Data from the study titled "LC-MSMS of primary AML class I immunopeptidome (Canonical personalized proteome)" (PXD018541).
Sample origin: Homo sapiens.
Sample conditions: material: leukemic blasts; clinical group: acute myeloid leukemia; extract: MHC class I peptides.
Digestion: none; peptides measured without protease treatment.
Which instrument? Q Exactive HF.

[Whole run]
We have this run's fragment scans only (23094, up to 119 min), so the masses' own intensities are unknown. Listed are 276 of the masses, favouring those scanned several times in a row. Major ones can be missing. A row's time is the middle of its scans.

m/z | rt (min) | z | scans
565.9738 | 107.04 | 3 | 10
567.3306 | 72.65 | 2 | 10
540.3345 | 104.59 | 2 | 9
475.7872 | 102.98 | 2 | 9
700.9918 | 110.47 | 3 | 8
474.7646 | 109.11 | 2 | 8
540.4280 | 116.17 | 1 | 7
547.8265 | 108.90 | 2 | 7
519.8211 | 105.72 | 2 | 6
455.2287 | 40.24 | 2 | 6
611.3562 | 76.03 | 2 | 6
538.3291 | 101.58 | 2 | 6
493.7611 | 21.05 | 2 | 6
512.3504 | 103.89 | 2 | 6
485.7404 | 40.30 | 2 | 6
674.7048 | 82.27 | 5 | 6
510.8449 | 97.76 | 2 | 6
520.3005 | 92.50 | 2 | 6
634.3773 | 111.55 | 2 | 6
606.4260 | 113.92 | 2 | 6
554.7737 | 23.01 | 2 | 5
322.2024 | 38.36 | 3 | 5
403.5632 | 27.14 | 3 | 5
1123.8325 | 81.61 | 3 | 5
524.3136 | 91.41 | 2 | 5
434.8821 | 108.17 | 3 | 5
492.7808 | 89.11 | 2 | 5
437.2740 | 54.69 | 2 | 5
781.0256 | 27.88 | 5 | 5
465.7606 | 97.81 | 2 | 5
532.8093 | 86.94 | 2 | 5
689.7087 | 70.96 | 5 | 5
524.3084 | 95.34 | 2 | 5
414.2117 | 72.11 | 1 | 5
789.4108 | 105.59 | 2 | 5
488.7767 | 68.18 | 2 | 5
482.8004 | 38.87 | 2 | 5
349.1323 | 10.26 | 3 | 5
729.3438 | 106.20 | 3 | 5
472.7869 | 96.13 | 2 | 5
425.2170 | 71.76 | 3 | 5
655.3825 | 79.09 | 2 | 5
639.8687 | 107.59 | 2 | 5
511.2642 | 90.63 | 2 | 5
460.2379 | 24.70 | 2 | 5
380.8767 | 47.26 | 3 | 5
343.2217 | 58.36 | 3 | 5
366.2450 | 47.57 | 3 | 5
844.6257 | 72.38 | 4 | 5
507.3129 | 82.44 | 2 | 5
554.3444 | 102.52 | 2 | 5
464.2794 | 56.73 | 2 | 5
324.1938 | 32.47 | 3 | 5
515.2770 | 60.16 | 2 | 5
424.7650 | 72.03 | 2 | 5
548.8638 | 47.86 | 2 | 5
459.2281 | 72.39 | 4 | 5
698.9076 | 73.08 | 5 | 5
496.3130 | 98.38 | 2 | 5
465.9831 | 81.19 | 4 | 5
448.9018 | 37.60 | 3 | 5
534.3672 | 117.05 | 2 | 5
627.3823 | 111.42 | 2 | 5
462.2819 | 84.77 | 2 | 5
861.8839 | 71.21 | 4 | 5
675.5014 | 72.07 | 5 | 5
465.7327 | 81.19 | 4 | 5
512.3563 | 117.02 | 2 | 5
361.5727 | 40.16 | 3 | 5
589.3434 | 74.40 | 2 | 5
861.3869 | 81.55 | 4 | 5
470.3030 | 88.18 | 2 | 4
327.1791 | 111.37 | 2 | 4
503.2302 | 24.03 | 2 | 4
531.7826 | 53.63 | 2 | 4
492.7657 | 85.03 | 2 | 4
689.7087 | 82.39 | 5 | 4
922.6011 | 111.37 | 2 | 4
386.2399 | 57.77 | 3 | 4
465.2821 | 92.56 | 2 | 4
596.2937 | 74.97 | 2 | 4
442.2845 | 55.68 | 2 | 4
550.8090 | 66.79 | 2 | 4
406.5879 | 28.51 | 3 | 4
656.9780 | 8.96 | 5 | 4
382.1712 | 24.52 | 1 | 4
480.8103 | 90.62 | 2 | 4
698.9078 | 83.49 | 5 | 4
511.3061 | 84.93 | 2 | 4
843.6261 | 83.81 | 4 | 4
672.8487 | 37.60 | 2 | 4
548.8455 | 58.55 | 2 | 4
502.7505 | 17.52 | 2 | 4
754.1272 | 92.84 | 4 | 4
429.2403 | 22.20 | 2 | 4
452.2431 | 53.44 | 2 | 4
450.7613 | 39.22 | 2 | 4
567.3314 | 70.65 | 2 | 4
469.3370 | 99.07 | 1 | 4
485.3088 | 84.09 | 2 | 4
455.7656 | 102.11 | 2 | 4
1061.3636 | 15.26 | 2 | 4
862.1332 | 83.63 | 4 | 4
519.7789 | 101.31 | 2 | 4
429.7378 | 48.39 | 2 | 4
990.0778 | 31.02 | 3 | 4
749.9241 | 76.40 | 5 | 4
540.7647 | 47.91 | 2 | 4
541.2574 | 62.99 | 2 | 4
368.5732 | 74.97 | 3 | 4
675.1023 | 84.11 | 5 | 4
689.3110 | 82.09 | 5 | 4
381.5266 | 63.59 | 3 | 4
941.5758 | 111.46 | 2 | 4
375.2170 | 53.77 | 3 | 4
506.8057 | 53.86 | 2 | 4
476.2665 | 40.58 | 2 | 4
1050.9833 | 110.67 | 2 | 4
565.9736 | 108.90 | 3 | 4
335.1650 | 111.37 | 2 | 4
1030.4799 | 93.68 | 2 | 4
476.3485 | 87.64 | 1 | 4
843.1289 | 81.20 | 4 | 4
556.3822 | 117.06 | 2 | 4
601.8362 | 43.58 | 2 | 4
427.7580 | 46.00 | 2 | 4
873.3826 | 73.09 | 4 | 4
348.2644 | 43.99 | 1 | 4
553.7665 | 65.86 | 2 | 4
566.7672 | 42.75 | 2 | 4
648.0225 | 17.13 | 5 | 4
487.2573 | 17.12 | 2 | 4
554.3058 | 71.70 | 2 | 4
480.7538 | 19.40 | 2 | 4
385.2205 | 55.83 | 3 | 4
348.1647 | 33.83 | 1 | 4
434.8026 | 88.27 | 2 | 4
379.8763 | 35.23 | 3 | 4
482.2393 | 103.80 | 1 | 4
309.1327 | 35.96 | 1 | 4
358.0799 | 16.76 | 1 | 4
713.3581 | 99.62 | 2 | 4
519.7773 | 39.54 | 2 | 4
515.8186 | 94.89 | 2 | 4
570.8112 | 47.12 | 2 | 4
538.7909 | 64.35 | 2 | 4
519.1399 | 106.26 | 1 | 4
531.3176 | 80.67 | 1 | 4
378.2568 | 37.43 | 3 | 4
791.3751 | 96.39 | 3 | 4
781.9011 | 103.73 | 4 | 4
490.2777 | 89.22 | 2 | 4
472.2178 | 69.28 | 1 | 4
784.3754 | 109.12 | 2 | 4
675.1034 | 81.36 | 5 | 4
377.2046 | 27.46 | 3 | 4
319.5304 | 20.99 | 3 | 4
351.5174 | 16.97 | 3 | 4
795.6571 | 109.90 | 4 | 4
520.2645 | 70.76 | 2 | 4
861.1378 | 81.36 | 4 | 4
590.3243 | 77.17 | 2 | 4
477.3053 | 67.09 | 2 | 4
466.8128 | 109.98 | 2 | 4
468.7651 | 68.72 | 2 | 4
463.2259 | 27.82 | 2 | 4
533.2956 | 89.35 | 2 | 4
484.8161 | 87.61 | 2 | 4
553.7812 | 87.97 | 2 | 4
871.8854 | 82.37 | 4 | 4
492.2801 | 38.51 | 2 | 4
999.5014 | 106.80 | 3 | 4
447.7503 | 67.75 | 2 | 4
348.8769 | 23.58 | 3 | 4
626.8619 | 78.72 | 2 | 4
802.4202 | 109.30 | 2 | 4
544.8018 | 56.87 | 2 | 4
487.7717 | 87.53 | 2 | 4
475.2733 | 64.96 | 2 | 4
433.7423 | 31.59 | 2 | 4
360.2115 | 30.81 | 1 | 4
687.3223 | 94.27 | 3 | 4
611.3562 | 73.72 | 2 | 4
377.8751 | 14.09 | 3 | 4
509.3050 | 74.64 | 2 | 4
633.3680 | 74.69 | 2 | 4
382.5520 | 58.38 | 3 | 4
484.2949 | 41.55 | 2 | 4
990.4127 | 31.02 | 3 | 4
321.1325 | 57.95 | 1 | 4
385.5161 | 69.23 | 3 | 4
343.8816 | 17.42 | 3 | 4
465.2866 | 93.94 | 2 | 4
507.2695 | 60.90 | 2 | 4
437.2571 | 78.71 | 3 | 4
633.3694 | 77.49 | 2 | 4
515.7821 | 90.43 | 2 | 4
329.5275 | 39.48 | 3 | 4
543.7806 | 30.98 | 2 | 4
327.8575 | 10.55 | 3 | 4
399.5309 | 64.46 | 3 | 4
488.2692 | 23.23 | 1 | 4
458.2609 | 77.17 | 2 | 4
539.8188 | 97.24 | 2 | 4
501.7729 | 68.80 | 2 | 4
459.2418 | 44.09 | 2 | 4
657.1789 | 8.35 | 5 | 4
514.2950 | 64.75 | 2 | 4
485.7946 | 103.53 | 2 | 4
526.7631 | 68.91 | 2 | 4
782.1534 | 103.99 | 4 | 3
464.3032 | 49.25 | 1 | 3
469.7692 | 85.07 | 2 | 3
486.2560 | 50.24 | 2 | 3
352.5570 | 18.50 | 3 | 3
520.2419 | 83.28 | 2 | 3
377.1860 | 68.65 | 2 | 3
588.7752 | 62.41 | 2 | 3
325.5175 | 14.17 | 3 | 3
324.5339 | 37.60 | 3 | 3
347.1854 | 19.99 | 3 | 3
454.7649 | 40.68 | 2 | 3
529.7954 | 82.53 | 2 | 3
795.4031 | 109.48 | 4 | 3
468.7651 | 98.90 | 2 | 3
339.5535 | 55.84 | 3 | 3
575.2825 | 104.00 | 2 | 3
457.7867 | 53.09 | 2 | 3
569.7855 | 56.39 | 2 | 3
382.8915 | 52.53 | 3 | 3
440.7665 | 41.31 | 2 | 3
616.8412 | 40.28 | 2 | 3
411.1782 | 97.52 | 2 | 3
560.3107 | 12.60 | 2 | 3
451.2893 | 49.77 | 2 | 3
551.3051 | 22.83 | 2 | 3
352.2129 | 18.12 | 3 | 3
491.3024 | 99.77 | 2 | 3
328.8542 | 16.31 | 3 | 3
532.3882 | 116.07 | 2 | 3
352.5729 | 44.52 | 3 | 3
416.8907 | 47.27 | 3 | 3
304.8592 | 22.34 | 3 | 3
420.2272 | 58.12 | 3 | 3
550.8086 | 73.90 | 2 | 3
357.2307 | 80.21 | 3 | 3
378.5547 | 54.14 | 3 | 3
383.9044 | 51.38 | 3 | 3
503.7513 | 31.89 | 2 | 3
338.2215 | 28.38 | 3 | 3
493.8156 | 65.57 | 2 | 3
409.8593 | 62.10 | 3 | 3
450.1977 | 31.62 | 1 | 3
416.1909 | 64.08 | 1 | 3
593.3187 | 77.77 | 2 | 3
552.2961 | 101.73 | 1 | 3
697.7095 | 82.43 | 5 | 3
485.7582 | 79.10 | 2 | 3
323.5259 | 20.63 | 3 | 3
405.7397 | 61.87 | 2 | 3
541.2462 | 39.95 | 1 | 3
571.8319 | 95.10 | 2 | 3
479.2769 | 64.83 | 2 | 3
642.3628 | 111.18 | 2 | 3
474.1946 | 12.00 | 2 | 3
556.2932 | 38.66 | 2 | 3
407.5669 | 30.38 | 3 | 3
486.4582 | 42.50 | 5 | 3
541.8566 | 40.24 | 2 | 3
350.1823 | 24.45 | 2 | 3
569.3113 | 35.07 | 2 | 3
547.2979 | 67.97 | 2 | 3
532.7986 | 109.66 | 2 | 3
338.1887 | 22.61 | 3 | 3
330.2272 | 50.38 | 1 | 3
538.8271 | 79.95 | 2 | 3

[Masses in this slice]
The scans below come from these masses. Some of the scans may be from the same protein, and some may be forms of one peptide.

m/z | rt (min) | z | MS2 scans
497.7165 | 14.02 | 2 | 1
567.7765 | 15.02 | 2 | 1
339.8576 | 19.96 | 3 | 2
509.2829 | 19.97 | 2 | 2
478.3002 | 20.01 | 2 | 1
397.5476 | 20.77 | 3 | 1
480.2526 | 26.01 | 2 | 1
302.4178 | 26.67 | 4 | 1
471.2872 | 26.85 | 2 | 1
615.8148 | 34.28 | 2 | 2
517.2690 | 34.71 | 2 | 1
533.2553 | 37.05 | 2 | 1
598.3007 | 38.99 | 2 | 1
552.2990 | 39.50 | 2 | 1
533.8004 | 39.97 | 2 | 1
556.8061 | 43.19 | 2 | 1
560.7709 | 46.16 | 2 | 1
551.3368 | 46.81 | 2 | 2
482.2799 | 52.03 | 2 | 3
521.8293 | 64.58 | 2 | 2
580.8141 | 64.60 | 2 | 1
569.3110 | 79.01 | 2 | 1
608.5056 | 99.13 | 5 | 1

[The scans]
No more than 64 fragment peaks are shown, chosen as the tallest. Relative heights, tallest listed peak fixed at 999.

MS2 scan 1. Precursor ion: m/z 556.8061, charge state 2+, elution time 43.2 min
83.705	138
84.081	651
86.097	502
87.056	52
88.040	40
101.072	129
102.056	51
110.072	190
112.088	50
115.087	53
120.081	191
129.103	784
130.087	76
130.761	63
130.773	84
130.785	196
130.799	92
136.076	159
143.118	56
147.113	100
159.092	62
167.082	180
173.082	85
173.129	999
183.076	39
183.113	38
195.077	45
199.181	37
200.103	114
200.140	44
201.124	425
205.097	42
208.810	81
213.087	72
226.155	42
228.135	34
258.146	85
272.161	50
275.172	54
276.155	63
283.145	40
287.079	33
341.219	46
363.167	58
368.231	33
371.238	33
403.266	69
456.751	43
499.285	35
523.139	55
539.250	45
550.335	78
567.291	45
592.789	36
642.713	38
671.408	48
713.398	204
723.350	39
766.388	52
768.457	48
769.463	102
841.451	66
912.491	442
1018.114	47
What each peak is:
| m/z | ion |
|---|---|
| 147.11 | y1 |
| 275.17 | y2 |
| 403.27 | y3 |
| 550.34 | y4 |
| 713.40 | y5 |
| 841.45 | y6 |
| 912.49 | y7 |
| 456.75 | y7++ |
| 201.12 | b2 |
| 272.16 | b3 |
| 129.10 | y1-H2O |
| 130.09 | y1-NH3 |
| 258.15 | y2-NH3 |
| 183.11 | b2-H2O |
| 173.13 | a2 |
| 363.17 | internal AQY |
| 567.29 | internal QYFK |
| 84.08 | imm(K-NH3) |
| 101.07 | imm(Q) |
| 120.08 | imm(F) |
| 136.08 | imm(Y) |
Candidate: TVAQYFKQK (0.99)
Protein: Protein argonaute-4 (AGO4, Q9HCK5) (or a close relative)

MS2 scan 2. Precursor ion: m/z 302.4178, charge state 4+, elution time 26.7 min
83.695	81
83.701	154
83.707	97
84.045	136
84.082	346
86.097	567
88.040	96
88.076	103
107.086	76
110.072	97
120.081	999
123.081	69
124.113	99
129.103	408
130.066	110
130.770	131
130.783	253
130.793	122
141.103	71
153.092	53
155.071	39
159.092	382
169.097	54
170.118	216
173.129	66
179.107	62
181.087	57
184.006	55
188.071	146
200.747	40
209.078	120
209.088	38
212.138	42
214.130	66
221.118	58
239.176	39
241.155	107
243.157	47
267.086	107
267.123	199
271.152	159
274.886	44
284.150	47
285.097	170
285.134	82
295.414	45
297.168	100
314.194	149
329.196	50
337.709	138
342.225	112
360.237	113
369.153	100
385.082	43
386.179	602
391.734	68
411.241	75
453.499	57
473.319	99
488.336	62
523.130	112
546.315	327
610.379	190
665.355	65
What each peak is:
| m/z | ion |
|---|---|
| 546.32 | y4 |
| 337.71 | y5++ |
| 411.24 | y6++ |
| 214.13 | b2 |
| 271.15 | b3 |
| 386.18 | b4 |
| 221.12 | b6+++ |
| 329.20 | y5-NH3++ |
| 369.15 | b4-NH3 |
| 243.16 | a3 |
| 342.23 | internal KGR |
| 84.08 | imm(K-NH3) |
| 88.04 | imm(D) |
| 120.08 | imm(F) |
| 159.09 | imm(W) |
Candidate: RGGDFKGRKW (0.99)
Protein: Transmembrane protein 209 (TMEM209, Q96SK2)

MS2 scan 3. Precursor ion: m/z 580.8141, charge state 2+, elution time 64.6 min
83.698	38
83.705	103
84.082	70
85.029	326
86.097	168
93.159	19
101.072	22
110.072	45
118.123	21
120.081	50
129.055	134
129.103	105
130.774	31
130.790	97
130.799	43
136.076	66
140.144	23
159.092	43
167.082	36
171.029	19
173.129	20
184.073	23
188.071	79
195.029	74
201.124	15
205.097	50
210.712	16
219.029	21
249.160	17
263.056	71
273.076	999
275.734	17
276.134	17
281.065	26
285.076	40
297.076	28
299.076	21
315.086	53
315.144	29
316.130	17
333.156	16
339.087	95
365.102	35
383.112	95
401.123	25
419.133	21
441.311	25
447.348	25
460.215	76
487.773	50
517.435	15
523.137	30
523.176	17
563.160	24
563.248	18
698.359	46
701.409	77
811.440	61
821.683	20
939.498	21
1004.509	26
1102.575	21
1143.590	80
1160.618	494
What each peak is:
| m/z | ion |
|---|---|
| 205.10 | y1 |
| 333.16 | y2 |
| 701.41 | y5 |
| 1004.51 | y8 |
| 460.22 | b4 |
| 315.14 | y2-H2O |
| 316.13 | y2-NH3 |
| 698.36 | b6-NH3 |
| 811.44 | b7-NH3 |
| 939.50 | b8-NH3 |
| 1160.62 | parent |
| 86.10 | imm(L/I) |
| 101.07 | imm(Q) |
| 159.09 | imm(W) |
Candidate: RSTDRVLQW (0.90)
Protein: Kelch domain-containing protein 2 (KLHDC2, Q9Y2U9)

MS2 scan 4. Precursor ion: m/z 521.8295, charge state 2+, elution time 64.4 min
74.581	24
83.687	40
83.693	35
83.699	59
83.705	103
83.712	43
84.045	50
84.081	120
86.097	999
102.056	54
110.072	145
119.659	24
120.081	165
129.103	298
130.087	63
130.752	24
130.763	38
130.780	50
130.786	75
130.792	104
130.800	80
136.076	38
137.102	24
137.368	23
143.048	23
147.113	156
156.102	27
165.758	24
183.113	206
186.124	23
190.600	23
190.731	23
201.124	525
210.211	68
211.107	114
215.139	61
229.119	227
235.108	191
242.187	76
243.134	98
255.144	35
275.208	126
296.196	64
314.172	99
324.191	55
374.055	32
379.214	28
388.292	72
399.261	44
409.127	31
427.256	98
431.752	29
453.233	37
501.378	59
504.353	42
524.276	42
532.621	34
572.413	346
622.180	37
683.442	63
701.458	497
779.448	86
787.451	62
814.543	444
What each peak is:
| m/z | ion |
|---|---|
| 147.11 | y1 |
| 275.21 | y2 |
| 388.29 | y3 |
| 501.38 | y4 |
| 572.41 | y5 |
| 701.46 | y6 |
| 814.54 | y7 |
| 229.12 | b2 |
| 129.10 | y1-H2O |
| 130.09 | y1-NH3 |
| 683.44 | y6-H2O |
| 399.26 | y7-NH3++ |
| 211.11 | b2-H2O |
| 324.19 | b3-H2O |
| 453.23 | b4-H2O |
| 524.28 | b5-H2O |
| 102.06 | a1 |
| 201.12 | a2 |
| 215.14 | internal IE-CO |
| 242.19 | internal LK |
| 243.13 | internal IE |
| 314.17 | internal IEA |
| 427.26 | internal IEAL |
| 84.05 | imm(E-H2O) |
| 84.08 | imm(K-NH3) |
| 86.10 | imm(L/I) |
Candidate: EVIEALLKK (0.99)
Protein: Ras association domain-containing protein 3 (RASSF3, Q86WH2)

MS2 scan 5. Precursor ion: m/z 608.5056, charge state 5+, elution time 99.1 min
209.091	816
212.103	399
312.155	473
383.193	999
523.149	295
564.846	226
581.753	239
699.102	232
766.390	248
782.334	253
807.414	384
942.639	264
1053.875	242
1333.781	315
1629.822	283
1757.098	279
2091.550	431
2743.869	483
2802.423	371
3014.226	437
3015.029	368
What each peak is: none made
Candidate: no confident match

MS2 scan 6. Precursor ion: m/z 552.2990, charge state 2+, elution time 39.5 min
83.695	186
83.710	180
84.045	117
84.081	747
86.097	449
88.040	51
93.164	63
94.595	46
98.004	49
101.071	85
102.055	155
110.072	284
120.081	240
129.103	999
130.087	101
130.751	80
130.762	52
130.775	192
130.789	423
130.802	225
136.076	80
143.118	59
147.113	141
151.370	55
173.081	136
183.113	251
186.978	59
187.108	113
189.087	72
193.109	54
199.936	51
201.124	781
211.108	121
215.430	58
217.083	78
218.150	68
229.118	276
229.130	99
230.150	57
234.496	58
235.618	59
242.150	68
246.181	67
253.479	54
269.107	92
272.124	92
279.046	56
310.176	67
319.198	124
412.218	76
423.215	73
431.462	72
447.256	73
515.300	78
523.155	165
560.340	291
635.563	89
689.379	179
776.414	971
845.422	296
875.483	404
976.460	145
What each peak is:
| m/z | ion |
|---|---|
| 147.11 | y1 |
| 218.15 | y2 |
| 319.20 | y3 |
| 447.26 | y4 |
| 560.34 | y5 |
| 689.38 | y6 |
| 776.41 | y7 |
| 875.48 | y8 |
| 229.12 | b2 |
| 129.10 | y1-H2O |
| 130.09 | y1-NH3 |
| 211.11 | b2-H2O |
| 310.18 | b3-H2O |
| 102.06 | a1 |
| 201.12 | a2 |
| 84.05 | imm(E-H2O) |
| 84.08 | imm(K-NH3) |
| 86.10 | imm(L/I) |
| 101.07 | imm(Q) |
Candidate: EVVSELQTAK (0.99)
Protein: Rho GTPase-activating protein 4 (ARHGAP4, P98171)

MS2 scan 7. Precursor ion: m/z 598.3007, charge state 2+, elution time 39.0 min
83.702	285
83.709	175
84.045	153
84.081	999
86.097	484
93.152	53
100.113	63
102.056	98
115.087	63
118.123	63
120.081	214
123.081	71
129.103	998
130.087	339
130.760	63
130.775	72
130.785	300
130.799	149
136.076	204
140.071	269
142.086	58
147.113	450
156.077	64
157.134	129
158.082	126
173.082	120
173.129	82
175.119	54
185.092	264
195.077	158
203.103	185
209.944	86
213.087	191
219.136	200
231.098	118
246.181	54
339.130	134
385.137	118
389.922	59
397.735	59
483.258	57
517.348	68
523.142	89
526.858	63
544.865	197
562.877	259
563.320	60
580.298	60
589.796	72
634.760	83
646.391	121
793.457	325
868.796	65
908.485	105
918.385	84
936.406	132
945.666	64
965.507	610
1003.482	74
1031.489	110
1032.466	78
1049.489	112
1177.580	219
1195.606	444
What each peak is:
| m/z | ion |
|---|---|
| 147.11 | y1 |
| 517.35 | y4 |
| 646.39 | y5 |
| 793.46 | y6 |
| 908.49 | y7 |
| 965.51 | y8 |
| 483.26 | y8++ |
| 231.10 | b2 |
| 936.41 | b8 |
| 1049.49 | b9 |
| 129.10 | y1-H2O |
| 130.09 | y1-NH3 |
| 213.09 | b2-H2O |
| 385.14 | b4-H2O |
| 1031.49 | b9-H2O |
| 1032.47 | b9-NH3 |
| 102.06 | a1 |
| 203.10 | a2 |
| 84.05 | imm(E-H2O) |
| 84.08 | imm(K-NH3) |
| 86.10 | imm(L/I) |
| 120.08 | imm(F) |
Candidate: ETGDFERTLK (0.99)
Protein: Platelet-activating factor acetylhydrolase IB subunit beta (PAFAH1B1, P43034)

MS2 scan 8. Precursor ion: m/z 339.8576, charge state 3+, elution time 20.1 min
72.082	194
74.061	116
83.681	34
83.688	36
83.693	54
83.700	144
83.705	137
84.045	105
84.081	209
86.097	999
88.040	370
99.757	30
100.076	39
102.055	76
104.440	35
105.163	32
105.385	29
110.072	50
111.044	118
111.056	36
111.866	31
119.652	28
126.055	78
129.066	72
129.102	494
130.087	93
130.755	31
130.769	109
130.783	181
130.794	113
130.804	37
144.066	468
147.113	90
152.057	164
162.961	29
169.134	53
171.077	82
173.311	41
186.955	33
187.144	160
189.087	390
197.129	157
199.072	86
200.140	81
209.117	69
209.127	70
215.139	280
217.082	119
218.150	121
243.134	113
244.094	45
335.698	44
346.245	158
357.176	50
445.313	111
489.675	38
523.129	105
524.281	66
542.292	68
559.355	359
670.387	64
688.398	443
What each peak is:
| m/z | ion |
|---|---|
| 147.11 | y1 |
| 74.06 | y1++ |
| 218.15 | y2 |
| 346.25 | y3 |
| 445.31 | y4 |
| 559.36 | y5 |
| 688.40 | y6 |
| 217.08 | b2 |
| 129.10 | y1-H2O |
| 130.09 | y1-NH3 |
| 200.14 | y2-H2O |
| 670.39 | y6-H2O |
| 335.70 | y6-H2O++ |
| 199.07 | b2-H2O |
| 88.04 | a1 |
| 189.09 | a2 |
| 187.14 | internal TI-CO |
| 197.13 | internal TI-H2O |
| 215.14 | internal TI |
| 243.13 | internal IE |
| 244.09 | internal EN |
| 357.18 | internal IEN |
| 72.08 | imm(V) |
| 84.05 | imm(E-H2O) |
| 84.08 | imm(K-NH3) |
| 86.10 | imm(L/I) |
| 102.06 | imm(E) |
Candidate: DTIENVKAK (0.99)
Protein: Ubiquitin-ribosomal protein eS31 fusion protein (RPS27A, P62979) (or a close relative)

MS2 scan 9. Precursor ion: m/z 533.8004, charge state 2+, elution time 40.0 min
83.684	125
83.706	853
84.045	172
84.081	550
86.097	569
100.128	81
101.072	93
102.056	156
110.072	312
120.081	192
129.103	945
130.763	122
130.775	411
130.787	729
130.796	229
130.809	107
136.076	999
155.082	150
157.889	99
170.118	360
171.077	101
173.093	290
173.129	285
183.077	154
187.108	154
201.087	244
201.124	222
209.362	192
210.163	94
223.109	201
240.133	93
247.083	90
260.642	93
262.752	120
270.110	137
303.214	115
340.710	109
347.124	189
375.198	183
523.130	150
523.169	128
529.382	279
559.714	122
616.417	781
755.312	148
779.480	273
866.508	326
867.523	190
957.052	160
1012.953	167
What each peak is:
| m/z | ion |
|---|---|
| 303.21 | y2 |
| 529.38 | y4 |
| 616.42 | y5 |
| 779.48 | y6 |
| 866.51 | y7 |
| 201.09 | b2 |
| 129.10 | y1-H2O |
| 183.08 | b2-H2O |
| 270.11 | b3-H2O |
| 102.06 | a1 |
| 173.09 | a2 |
| 84.05 | imm(E-H2O) |
| 84.08 | imm(K-NH3) |
| 86.10 | imm(L/I) |
| 136.08 | imm(Y) |
Candidate: EASYSLIRK (0.99)
Protein: Heterochromatin protein 1-binding protein 3 (HP1BP3, Q5SSJ5)

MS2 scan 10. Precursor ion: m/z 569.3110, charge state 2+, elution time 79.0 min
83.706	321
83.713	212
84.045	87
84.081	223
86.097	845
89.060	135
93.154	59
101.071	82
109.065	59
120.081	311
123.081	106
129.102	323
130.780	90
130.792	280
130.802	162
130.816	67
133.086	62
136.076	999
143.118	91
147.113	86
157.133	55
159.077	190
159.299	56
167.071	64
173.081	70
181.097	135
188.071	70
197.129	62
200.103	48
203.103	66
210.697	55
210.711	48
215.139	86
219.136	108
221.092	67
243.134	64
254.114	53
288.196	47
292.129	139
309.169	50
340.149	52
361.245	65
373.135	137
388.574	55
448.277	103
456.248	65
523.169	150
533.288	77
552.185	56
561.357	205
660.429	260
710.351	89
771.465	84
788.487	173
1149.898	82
What each peak is:
| m/z | ion |
|---|---|
| 147.11 | y1 |
| 361.25 | y3 |
| 448.28 | y4 |
| 561.36 | y5 |
| 660.43 | y6 |
| 788.49 | y7 |
| 129.10 | y1-H2O |
| 771.47 | y7-NH3 |
| 159.08 | a2 |
| 84.05 | imm(Q-NH3) |
| 84.08 | imm(K-NH3) |
| 86.10 | imm(L/I) |
| 101.07 | imm(Q) |
| 136.08 | imm(Y) |
Candidate: DAYQVLSTLK (0.99)
Protein: Cohesin subunit SA-2 (STAG2, Q8N3U4)

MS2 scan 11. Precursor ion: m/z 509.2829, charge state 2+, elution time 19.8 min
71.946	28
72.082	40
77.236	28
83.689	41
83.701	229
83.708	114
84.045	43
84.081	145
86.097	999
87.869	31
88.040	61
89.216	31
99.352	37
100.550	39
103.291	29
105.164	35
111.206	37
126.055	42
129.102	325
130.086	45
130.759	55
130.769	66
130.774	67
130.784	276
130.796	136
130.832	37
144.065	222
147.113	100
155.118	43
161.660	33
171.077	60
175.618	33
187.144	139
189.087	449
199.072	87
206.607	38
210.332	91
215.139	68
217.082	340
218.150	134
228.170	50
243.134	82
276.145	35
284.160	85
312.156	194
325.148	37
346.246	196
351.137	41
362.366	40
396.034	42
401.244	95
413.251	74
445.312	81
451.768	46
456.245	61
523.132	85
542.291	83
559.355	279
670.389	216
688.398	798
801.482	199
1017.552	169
Same neutral mass as scan 8, in a different charge state and at about the same time. Recurring here: that scan's b2, y1, y2, y3, y4, y5 and y6.
What each peak is:
| m/z | ion |
|---|---|
| 147.11 | y1 |
| 218.15 | y2 |
| 346.25 | y3 |
| 445.31 | y4 |
| 559.36 | y5 |
| 688.40 | y6 |
| 801.48 | y7 |
| 401.24 | y7++ |
| 451.77 | y8++ |
| 217.08 | b2 |
| 129.10 | y1-H2O |
| 130.09 | y1-NH3 |
| 670.39 | y6-H2O |
| 199.07 | b2-H2O |
| 312.16 | b3-H2O |
| 88.04 | a1 |
| 189.09 | a2 |
| 1017.55 | parent |
| 187.14 | internal TI-CO |
| 215.14 | internal TI |
| 228.17 | internal VK |
| 243.13 | internal IE |
| 413.25 | internal NVKA |
| 456.25 | internal IENV |
| 72.08 | imm(V) |
| 84.05 | imm(E-H2O) |
| 84.08 | imm(K-NH3) |
| 86.10 | imm(L/I) |
Candidate: DTIENVKAK (0.99)
Protein: Ubiquitin-ribosomal protein eS31 fusion protein (RPS27A, P62979) (or a close relative)

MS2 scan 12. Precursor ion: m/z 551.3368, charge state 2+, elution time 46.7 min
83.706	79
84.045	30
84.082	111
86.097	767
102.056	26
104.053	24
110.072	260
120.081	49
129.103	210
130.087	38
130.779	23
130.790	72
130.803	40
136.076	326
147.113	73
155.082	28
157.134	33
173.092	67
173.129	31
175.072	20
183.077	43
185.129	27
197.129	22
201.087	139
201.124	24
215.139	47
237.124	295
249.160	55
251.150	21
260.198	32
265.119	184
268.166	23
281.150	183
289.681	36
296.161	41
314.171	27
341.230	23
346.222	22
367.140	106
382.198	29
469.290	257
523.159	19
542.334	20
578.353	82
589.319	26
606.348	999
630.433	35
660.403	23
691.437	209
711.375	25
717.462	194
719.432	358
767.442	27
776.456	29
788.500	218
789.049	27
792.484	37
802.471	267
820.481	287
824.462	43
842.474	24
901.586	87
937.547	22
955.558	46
What each peak is:
| m/z | ion |
|---|---|
| 147.11 | y1 |
| 260.20 | y2 |
| 630.43 | y5 |
| 717.46 | y6 |
| 788.50 | y7 |
| 901.59 | y8 |
| 201.09 | b2 |
| 314.17 | b3 |
| 842.47 | b8 |
| 955.56 | b9 |
| 129.10 | y1-H2O |
| 130.09 | y1-NH3 |
| 183.08 | b2-H2O |
| 296.16 | b3-H2O |
| 711.38 | b7-H2O |
| 824.46 | b8-H2O |
| 937.55 | b9-H2O |
| 102.06 | a1 |
| 173.09 | a2 |
| 542.33 | parent-H2O++ |
| 84.05 | imm(E-H2O) |
| 84.08 | imm(K-NH3) |
| 86.10 | imm(L/I) |
Candidate: EALASTRILK (0.99)
Protein: Golgi-associated plant pathogenesis-related protein 1 (GLIPR2, Q9H4G4)
Probably mixed in: RLAQHITYV, charge 2, m/z 550.81; its peaks: y2 281.15, b3 341.23, y3 382.20, b4 469.29, b5 606.35, b6 719.43, b7 820.48

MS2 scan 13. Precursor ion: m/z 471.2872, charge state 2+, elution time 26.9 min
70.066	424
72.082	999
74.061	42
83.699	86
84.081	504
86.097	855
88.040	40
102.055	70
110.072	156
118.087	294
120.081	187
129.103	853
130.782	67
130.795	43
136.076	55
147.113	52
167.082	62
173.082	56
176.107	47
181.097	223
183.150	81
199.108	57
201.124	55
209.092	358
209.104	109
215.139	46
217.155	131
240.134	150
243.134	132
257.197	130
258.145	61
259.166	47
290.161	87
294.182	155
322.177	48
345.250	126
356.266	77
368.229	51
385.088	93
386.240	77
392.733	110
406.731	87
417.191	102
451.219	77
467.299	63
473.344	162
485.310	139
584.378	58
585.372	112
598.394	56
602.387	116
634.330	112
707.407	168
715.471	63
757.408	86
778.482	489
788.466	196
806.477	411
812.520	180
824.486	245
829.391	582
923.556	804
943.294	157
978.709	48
What each peak is:
| m/z | ion |
|---|---|
| 118.09 | y1 |
| 217.16 | y2 |
| 345.25 | y3 |
| 473.34 | y4 |
| 602.39 | y5 |
| 715.47 | y6 |
| 812.52 | y7 |
| 824.49 | b7 |
| 584.38 | y5-H2O |
| 209.09 | b2-H2O |
| 322.18 | b3-H2O |
| 451.22 | b4-H2O |
| 290.16 | b5-H2O++ |
| 707.41 | b6-H2O |
| 806.48 | b7-H2O |
| 102.06 | a1 |
| 199.11 | a2 |
| 215.14 | internal IE-CO |
| 240.13 | internal EK-H2O |
| 243.13 | internal IE |
| 257.20 | internal KK |
| 258.15 | internal EK |
| 356.27 | internal KKV |
| 368.23 | internal EKK-H2O |
| 386.24 | internal EKK |
| 485.31 | internal EKKV |
| 70.07 | imm(P) |
| 72.08 | imm(V) |
| 84.08 | imm(K-NH3) |
| 86.10 | imm(L/I) |
Candidate: EPIEKKVV (0.99)
Protein: Nucleolar RNA helicase 2 (DDX21, Q9NR30)

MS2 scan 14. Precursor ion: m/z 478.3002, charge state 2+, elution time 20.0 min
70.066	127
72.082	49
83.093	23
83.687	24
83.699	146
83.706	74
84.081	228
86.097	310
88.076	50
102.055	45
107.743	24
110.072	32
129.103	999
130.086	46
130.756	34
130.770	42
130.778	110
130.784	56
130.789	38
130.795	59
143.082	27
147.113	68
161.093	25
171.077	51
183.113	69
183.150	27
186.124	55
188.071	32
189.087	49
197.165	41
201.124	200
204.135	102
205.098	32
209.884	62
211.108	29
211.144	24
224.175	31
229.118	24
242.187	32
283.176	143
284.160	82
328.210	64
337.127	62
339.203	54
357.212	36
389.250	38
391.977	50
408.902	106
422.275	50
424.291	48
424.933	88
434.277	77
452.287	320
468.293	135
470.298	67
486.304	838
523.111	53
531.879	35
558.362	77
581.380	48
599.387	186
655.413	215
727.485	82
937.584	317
What each peak is:
| m/z | ion |
|---|---|
| 147.11 | y1 |
| 204.14 | y2 |
| 389.25 | y4 |
| 486.30 | y5 |
| 599.39 | y6 |
| 727.49 | y7 |
| 229.12 | b2 |
| 357.21 | b3 |
| 470.30 | b4 |
| 129.10 | y1-H2O |
| 130.09 | y1-NH3 |
| 186.12 | y2-H2O |
| 211.11 | b2-H2O |
| 339.20 | b3-H2O |
| 452.29 | b4-H2O |
| 102.06 | a1 |
| 201.12 | a2 |
| 283.18 | internal PGK |
| 70.07 | imm(P) |
| 72.08 | imm(V) |
| 84.08 | imm(K-NH3) |
| 86.10 | imm(L/I) |
Candidate: EVKLPGKGK (0.99)
Protein: Heterochromatin protein 1-binding protein 3 (HP1BP3, Q5SSJ5)

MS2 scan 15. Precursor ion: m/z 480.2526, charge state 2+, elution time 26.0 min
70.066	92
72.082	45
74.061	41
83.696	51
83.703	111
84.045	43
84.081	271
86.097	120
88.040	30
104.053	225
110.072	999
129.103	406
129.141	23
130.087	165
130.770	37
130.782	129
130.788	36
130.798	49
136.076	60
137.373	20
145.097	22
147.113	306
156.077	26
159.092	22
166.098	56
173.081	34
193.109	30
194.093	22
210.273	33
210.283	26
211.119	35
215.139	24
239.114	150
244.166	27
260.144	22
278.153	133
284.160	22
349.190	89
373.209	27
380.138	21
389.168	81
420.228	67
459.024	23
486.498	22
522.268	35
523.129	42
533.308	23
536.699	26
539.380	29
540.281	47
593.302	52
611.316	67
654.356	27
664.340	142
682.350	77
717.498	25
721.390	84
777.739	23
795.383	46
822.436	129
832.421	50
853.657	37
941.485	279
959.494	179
What each peak is:
| m/z | ion |
|---|---|
| 147.11 | y1 |
| 278.15 | y2 |
| 349.19 | y3 |
| 420.23 | y4 |
| 533.31 | y5 |
| 721.39 | y7 |
| 822.44 | y8 |
| 239.11 | b2 |
| 540.28 | b5 |
| 611.32 | b6 |
| 682.35 | b7 |
| 129.10 | y1-H2O |
| 130.09 | y1-NH3 |
| 260.14 | y2-H2O |
| 522.27 | b5-H2O |
| 593.30 | b6-H2O |
| 664.34 | b7-H2O |
| 795.38 | b8-H2O |
| 211.12 | a2 |
| 654.36 | a7 |
| 959.49 | parent |
| 215.14 | internal TL |
| 373.21 | internal STLA |
| 74.06 | imm(T) |
| 84.08 | imm(K-NH3) |
| 86.10 | imm(L/I) |
| 104.05 | imm(M) |
| 110.07 | imm(H) |
Candidate: HTSTLAAMK (0.99)
Protein: Cohesin subunit SA-2 (STAG2, Q8N3U4) (or a close relative)

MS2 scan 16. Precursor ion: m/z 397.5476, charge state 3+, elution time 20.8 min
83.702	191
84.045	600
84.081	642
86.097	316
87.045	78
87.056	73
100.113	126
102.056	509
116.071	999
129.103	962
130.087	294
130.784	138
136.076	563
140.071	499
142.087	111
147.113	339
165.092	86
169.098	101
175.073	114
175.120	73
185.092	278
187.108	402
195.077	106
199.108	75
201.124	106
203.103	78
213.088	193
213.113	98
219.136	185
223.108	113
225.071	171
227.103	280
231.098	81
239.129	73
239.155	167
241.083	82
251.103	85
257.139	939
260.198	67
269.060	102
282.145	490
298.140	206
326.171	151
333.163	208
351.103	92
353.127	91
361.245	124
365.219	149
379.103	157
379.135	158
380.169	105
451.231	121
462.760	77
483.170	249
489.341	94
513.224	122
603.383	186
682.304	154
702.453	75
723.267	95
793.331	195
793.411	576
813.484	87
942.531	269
What each peak is:
| m/z | ion |
|---|---|
| 147.11 | y1 |
| 260.20 | y2 |
| 361.25 | y3 |
| 489.34 | y4 |
| 603.38 | y5 |
| 702.45 | y6 |
| 231.10 | b2 |
| 129.10 | y1-H2O |
| 130.09 | y1-NH3 |
| 813.48 | y7-H2O |
| 942.53 | y8-H2O |
| 213.09 | b2-H2O |
| 102.06 | a1 |
| 203.10 | a2 |
| 84.05 | imm(E-H2O) |
| 84.08 | imm(K-NH3) |
| 86.10 | imm(L/I) |
| 87.06 | imm(N) |
Candidate: ETEEVNKTLK (0.99)
Protein: Rho GTPase-activating protein 4 (ARHGAP4, P98171)

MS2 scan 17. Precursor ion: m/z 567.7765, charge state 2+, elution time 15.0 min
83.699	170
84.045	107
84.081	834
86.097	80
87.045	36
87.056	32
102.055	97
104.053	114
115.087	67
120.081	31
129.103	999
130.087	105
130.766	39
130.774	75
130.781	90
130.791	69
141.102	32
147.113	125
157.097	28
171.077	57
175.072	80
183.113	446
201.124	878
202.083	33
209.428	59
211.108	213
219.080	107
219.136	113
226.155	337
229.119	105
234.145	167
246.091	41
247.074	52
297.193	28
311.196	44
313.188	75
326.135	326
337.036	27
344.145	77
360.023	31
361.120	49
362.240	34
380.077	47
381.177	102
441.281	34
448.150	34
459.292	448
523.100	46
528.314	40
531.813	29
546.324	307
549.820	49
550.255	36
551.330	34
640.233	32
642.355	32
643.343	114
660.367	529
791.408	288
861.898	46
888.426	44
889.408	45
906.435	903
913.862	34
What each peak is:
| m/z | ion |
|---|---|
| 147.11 | y1 |
| 234.15 | y2 |
| 362.24 | y3 |
| 459.29 | y4 |
| 546.32 | y5 |
| 660.37 | y6 |
| 791.41 | y7 |
| 906.44 | y8 |
| 229.12 | b2 |
| 344.15 | b3 |
| 129.10 | y1-H2O |
| 130.09 | y1-NH3 |
| 441.28 | y4-H2O |
| 528.31 | y5-H2O |
| 642.36 | y6-H2O |
| 643.34 | y6-NH3 |
| 888.43 | y8-H2O |
| 889.41 | y8-NH3 |
| 211.11 | b2-H2O |
| 326.14 | b3-H2O |
| 102.06 | a1 |
| 201.12 | a2 |
| 202.08 | internal NS |
| 219.08 | internal DM-CO |
| 226.16 | internal PK |
| 246.09 | internal MN |
| 247.07 | internal DM |
| 313.19 | internal SPK |
| 361.12 | internal DMN |
| 448.15 | internal DMNS |
| 84.05 | imm(E-H2O) |
| 84.08 | imm(K-NH3) |
| 87.06 | imm(N) |
| 104.05 | imm(M) |
Candidate: EVDMNSPKSK (0.99)
Protein: Nucleolar RNA helicase 2 (DDX21, Q9NR30)

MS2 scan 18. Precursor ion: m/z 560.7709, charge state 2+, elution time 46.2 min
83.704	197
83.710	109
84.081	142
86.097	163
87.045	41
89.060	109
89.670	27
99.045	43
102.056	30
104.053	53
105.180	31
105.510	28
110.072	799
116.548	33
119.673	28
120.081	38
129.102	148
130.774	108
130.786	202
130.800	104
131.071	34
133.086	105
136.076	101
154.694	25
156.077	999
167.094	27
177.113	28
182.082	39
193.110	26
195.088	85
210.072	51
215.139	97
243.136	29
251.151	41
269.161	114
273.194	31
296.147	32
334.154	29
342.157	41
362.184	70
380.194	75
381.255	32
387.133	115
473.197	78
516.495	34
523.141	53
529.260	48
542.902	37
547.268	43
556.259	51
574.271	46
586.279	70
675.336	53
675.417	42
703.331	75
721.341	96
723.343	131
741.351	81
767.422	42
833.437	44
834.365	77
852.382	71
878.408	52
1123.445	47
What each peak is:
| m/z | ion |
|---|---|
| 156.08 | y1 |
| 269.16 | y2 |
| 547.27 | y4 |
| 741.35 | y6 |
| 878.41 | y7 |
| 243.14 | b2 |
| 380.19 | b3 |
| 574.27 | b5 |
| 721.34 | b6 |
| 852.38 | b7 |
| 251.15 | y2-H2O |
| 529.26 | y4-H2O |
| 362.18 | b3-H2O |
| 556.26 | b5-H2O |
| 703.33 | b6-H2O |
| 834.37 | b7-H2O |
| 102.06 | a1 |
| 215.14 | a2 |
| 167.09 | internal HG-CO |
| 195.09 | internal HG |
| 342.16 | internal GHF |
| 473.20 | internal GHFM |
| 86.10 | imm(L/I) |
| 104.05 | imm(M) |
| 110.07 | imm(H) |
| 120.08 | imm(F) |
Candidate: ELHGHFMLH (0.99)
Protein: Zinc finger protein 428 (ZNF428, Q96B54)

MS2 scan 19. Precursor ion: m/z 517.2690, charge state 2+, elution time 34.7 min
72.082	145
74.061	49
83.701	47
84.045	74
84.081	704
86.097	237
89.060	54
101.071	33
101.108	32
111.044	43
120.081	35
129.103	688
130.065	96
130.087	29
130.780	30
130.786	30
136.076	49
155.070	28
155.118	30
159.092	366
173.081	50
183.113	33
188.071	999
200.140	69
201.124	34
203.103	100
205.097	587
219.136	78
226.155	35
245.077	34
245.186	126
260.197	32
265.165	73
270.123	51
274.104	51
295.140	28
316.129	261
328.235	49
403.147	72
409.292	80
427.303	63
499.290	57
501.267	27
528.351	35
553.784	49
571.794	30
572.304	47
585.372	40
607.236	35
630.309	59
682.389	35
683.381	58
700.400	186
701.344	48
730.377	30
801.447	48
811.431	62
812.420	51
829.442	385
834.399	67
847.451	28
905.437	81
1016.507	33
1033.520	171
What each peak is:
| m/z | ion |
|---|---|
| 205.10 | y1 |
| 607.24 | y5 |
| 834.40 | y7 |
| 905.44 | y8 |
| 200.14 | b2 |
| 328.24 | b3 |
| 427.30 | b4 |
| 528.35 | b5 |
| 585.37 | b6 |
| 700.40 | b7 |
| 829.44 | b8 |
| 316.13 | y2-H2O |
| 183.11 | b2-NH3 |
| 409.29 | b4-H2O |
| 682.39 | b7-H2O |
| 811.43 | b8-H2O |
| 812.42 | b8-NH3 |
| 101.11 | a1 |
| 801.45 | a8 |
| 274.10 | internal TGD |
| 403.15 | internal TGDE |
| 72.08 | imm(V) |
| 74.06 | imm(T) |
| 84.05 | imm(E-H2O) |
| 84.08 | imm(K-NH3) |
| 159.09 | imm(W) |
Candidate: KAKVTGDEW (0.99)
Protein: Glycogen [starch] synthase, muscle (GYS1, P13807)

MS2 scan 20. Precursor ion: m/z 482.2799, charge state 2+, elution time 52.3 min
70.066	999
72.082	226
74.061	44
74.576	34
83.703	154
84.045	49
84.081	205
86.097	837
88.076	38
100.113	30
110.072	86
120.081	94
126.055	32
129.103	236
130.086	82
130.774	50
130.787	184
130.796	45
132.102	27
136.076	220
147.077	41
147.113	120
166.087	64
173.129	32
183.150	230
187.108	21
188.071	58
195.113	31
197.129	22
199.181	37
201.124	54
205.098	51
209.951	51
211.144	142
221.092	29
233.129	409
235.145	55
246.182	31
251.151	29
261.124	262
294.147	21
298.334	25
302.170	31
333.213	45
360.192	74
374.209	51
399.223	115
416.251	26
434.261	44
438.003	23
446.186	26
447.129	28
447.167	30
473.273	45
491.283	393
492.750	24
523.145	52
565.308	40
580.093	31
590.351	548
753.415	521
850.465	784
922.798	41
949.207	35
What each peak is:
| m/z | ion |
|---|---|
| 147.11 | y1 |
| 246.18 | y2 |
| 333.21 | y3 |
| 434.26 | y4 |
| 491.28 | y5 |
| 590.35 | y6 |
| 753.42 | y7 |
| 850.47 | y8 |
| 211.14 | b2 |
| 374.21 | b3 |
| 473.27 | b4 |
| 129.10 | y1-H2O |
| 130.09 | y1-NH3 |
| 416.25 | y4-H2O |
| 183.15 | a2 |
| 187.11 | internal SV |
| 233.13 | internal PY-CO |
| 261.12 | internal PY |
| 360.19 | internal PYV |
| 70.07 | imm(P) |
| 72.08 | imm(V) |
| 74.06 | imm(T) |
| 84.08 | imm(K-NH3) |
| 86.10 | imm(L/I) |
| 136.08 | imm(Y) |
Candidate: LPYVGTSVK (0.99)
Protein: F-box/LRR-repeat protein 5 (FBXL5, Q9UKA1)

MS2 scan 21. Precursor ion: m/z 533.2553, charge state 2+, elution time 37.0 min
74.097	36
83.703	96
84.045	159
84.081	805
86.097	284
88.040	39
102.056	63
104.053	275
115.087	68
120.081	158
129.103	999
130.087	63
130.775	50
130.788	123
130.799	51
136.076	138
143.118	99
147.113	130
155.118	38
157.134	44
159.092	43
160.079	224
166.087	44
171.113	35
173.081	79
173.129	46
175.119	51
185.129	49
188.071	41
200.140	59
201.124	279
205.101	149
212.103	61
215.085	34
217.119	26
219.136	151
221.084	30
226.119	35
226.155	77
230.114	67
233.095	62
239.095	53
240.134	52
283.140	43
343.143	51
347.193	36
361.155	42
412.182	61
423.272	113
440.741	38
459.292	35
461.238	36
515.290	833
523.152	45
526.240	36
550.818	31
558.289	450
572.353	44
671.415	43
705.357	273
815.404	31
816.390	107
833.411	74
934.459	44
What each peak is:
| m/z | ion |
|---|---|
| 147.11 | y1 |
| 347.19 | y3 |
| 461.24 | y4 |
| 558.29 | y5 |
| 705.36 | y6 |
| 833.41 | y7 |
| 934.46 | y8 |
| 233.10 | b2 |
| 361.16 | b3 |
| 129.10 | y1-H2O |
| 130.09 | y1-NH3 |
| 815.40 | y7-H2O |
| 816.39 | y7-NH3 |
| 215.09 | b2-H2O |
| 343.14 | b3-H2O |
| 205.10 | a2 |
| 283.14 | internal PNA |
| 412.18 | internal PNAE |
| 84.05 | imm(E-H2O) |
| 84.08 | imm(K-NH3) |
| 102.06 | imm(E) |
| 104.05 | imm(M) |
| 120.08 | imm(F) |
Candidate: MTQFPNAEK (0.99)
Protein: Dedicator of cytokinesis protein 2 (DOCK2, Q92608)

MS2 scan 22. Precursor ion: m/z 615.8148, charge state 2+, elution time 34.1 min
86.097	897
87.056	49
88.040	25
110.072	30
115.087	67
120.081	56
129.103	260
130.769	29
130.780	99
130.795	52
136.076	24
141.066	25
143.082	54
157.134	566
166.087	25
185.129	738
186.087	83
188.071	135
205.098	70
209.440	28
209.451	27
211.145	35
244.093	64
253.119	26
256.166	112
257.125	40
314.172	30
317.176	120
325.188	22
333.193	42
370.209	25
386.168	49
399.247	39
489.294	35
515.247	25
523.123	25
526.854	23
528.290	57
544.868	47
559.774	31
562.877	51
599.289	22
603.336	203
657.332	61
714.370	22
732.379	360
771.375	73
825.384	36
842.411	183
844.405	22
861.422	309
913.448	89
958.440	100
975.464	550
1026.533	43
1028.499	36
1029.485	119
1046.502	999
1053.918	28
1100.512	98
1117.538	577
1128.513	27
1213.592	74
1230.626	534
What each peak is:
| m/z | ion |
|---|---|
| 205.10 | y1 |
| 333.19 | y2 |
| 489.29 | y3 |
| 603.34 | y4 |
| 732.38 | y5 |
| 861.42 | y6 |
| 975.46 | y7 |
| 1046.50 | y8 |
| 1117.54 | y9 |
| 185.13 | b2 |
| 256.17 | b3 |
| 370.21 | b4 |
| 1026.53 | b9 |
| 714.37 | y5-H2O |
| 958.44 | y7-NH3 |
| 1028.50 | y8-H2O |
| 1029.49 | y8-NH3 |
| 515.25 | y8-NH3++ |
| 1100.51 | y9-NH3 |
| 157.13 | a2 |
| 1230.63 | parent |
| 115.09 | internal AA-CO |
| 143.08 | internal AA |
| 186.09 | internal AN |
| 244.09 | internal NE |
| 257.13 | internal AAN |
| 386.17 | internal AANE |
| 399.25 | internal NRK |
| 528.29 | internal ENRK |
| 86.10 | imm(L/I) |
| 87.06 | imm(N) |
Candidate: IAANEENRKW (0.99)
Protein: Adapter SH3BGRL (SH3BGRL, O75368)

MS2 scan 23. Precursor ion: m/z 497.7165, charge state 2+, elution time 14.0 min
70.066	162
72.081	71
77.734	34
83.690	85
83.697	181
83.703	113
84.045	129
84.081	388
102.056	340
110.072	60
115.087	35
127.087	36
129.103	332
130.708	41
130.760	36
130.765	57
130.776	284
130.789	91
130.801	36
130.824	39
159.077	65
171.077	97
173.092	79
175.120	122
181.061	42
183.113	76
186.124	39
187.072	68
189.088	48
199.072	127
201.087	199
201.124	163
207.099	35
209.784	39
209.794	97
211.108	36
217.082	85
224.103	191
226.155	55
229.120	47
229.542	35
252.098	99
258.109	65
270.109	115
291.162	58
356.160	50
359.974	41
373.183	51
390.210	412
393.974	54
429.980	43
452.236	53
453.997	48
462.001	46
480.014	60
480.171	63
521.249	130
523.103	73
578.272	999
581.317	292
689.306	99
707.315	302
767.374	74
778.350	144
What each peak is:
| m/z | ion |
|---|---|
| 175.12 | y1 |
| 390.21 | y3 |
| 521.25 | y4 |
| 578.27 | y5 |
| 707.32 | y6 |
| 778.35 | y7 |
| 217.08 | b2 |
| 373.18 | y3-NH3 |
| 689.31 | y6-H2O |
| 199.07 | b2-H2O |
| 270.11 | b3-H2O |
| 102.06 | a1 |
| 189.09 | a2 |
| 258.11 | internal AEG |
| 84.05 | imm(E-H2O) |
Candidate: ESAEGMSQR (0.99)
Protein: Zinc finger protein 7 (ZNF7, P17097)

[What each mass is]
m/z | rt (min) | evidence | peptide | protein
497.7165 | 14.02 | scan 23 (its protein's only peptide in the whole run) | ESAEGMSQR | ZNF7 (rests on one peptide)
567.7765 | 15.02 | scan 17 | EVDMNSPKSK | DDX21
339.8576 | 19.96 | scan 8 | DTIENVKAK | RPS27A (or a close relative)
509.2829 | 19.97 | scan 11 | DTIENVKAK | RPS27A (or a close relative)
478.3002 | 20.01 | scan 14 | EVKLPGKGK | HP1BP3
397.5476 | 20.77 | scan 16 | ETEEVNKTLK | ARHGAP4
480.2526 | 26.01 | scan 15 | HTSTLAAMK | STAG2 (or a close relative)
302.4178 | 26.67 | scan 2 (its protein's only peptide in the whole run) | RGGDFKGRKW | TMEM209 (rests on one peptide)
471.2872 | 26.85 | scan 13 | EPIEKKVV | DDX21
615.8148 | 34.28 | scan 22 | IAANEENRKW | SH3BGRL
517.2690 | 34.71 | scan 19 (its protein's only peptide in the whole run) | KAKVTGDEW | GYS1 (rests on one peptide)
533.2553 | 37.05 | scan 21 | MTQFPNAEK | DOCK2
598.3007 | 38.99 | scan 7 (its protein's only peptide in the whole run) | ETGDFERTLK | PAFAH1B1 (rests on one peptide)
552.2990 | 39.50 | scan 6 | EVVSELQTAK | ARHGAP4
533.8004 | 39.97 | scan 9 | EASYSLIRK | HP1BP3
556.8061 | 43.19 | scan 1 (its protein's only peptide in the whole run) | TVAQYFKQK | AGO4 (or a close relative) (rests on one peptide)
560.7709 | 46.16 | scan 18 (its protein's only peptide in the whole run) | ELHGHFMLH | ZNF428 (rests on one peptide)
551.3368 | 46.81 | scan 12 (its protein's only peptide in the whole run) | EALASTRILK | GLIPR2 (rests on one peptide)
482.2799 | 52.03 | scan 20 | LPYVGTSVK | FBXL5
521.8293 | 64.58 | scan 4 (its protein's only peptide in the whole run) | EVIEALLKK | RASSF3 (rests on one peptide)
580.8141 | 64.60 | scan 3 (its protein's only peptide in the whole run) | RSTDRVLQW | KLHDC2 (rests on one peptide)
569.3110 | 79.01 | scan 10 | DAYQVLSTLK | STAG2
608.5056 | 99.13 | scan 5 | unknown | -

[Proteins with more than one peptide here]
- Scans 6 and 16: 2 peptides of Rho GTPase-activating protein 4 (ARHGAP4, P98171). These scans cover residues 159-168 and 375-384 of its 946 residues.
- Scans 9 and 14: 2 peptides of Heterochromatin protein 1-binding protein 3 (HP1BP3, Q5SSJ5). These scans cover residues 275-283 and 534-542 of its 553 residues.
- Scans 10 and 15: 2 peptides of Cohesin subunit SA-2 (STAG2, Q8N3U4). These scans cover residues 217-225 and 683-692 of its 1231 residues. 1 of the peptides could also come from a close relative.
- Scans 13 and 17: 2 peptides of Nucleolar RNA helicase 2 (DDX21, Q9NR30). These scans cover residues 66-75 and 100-107 of its 783 residues.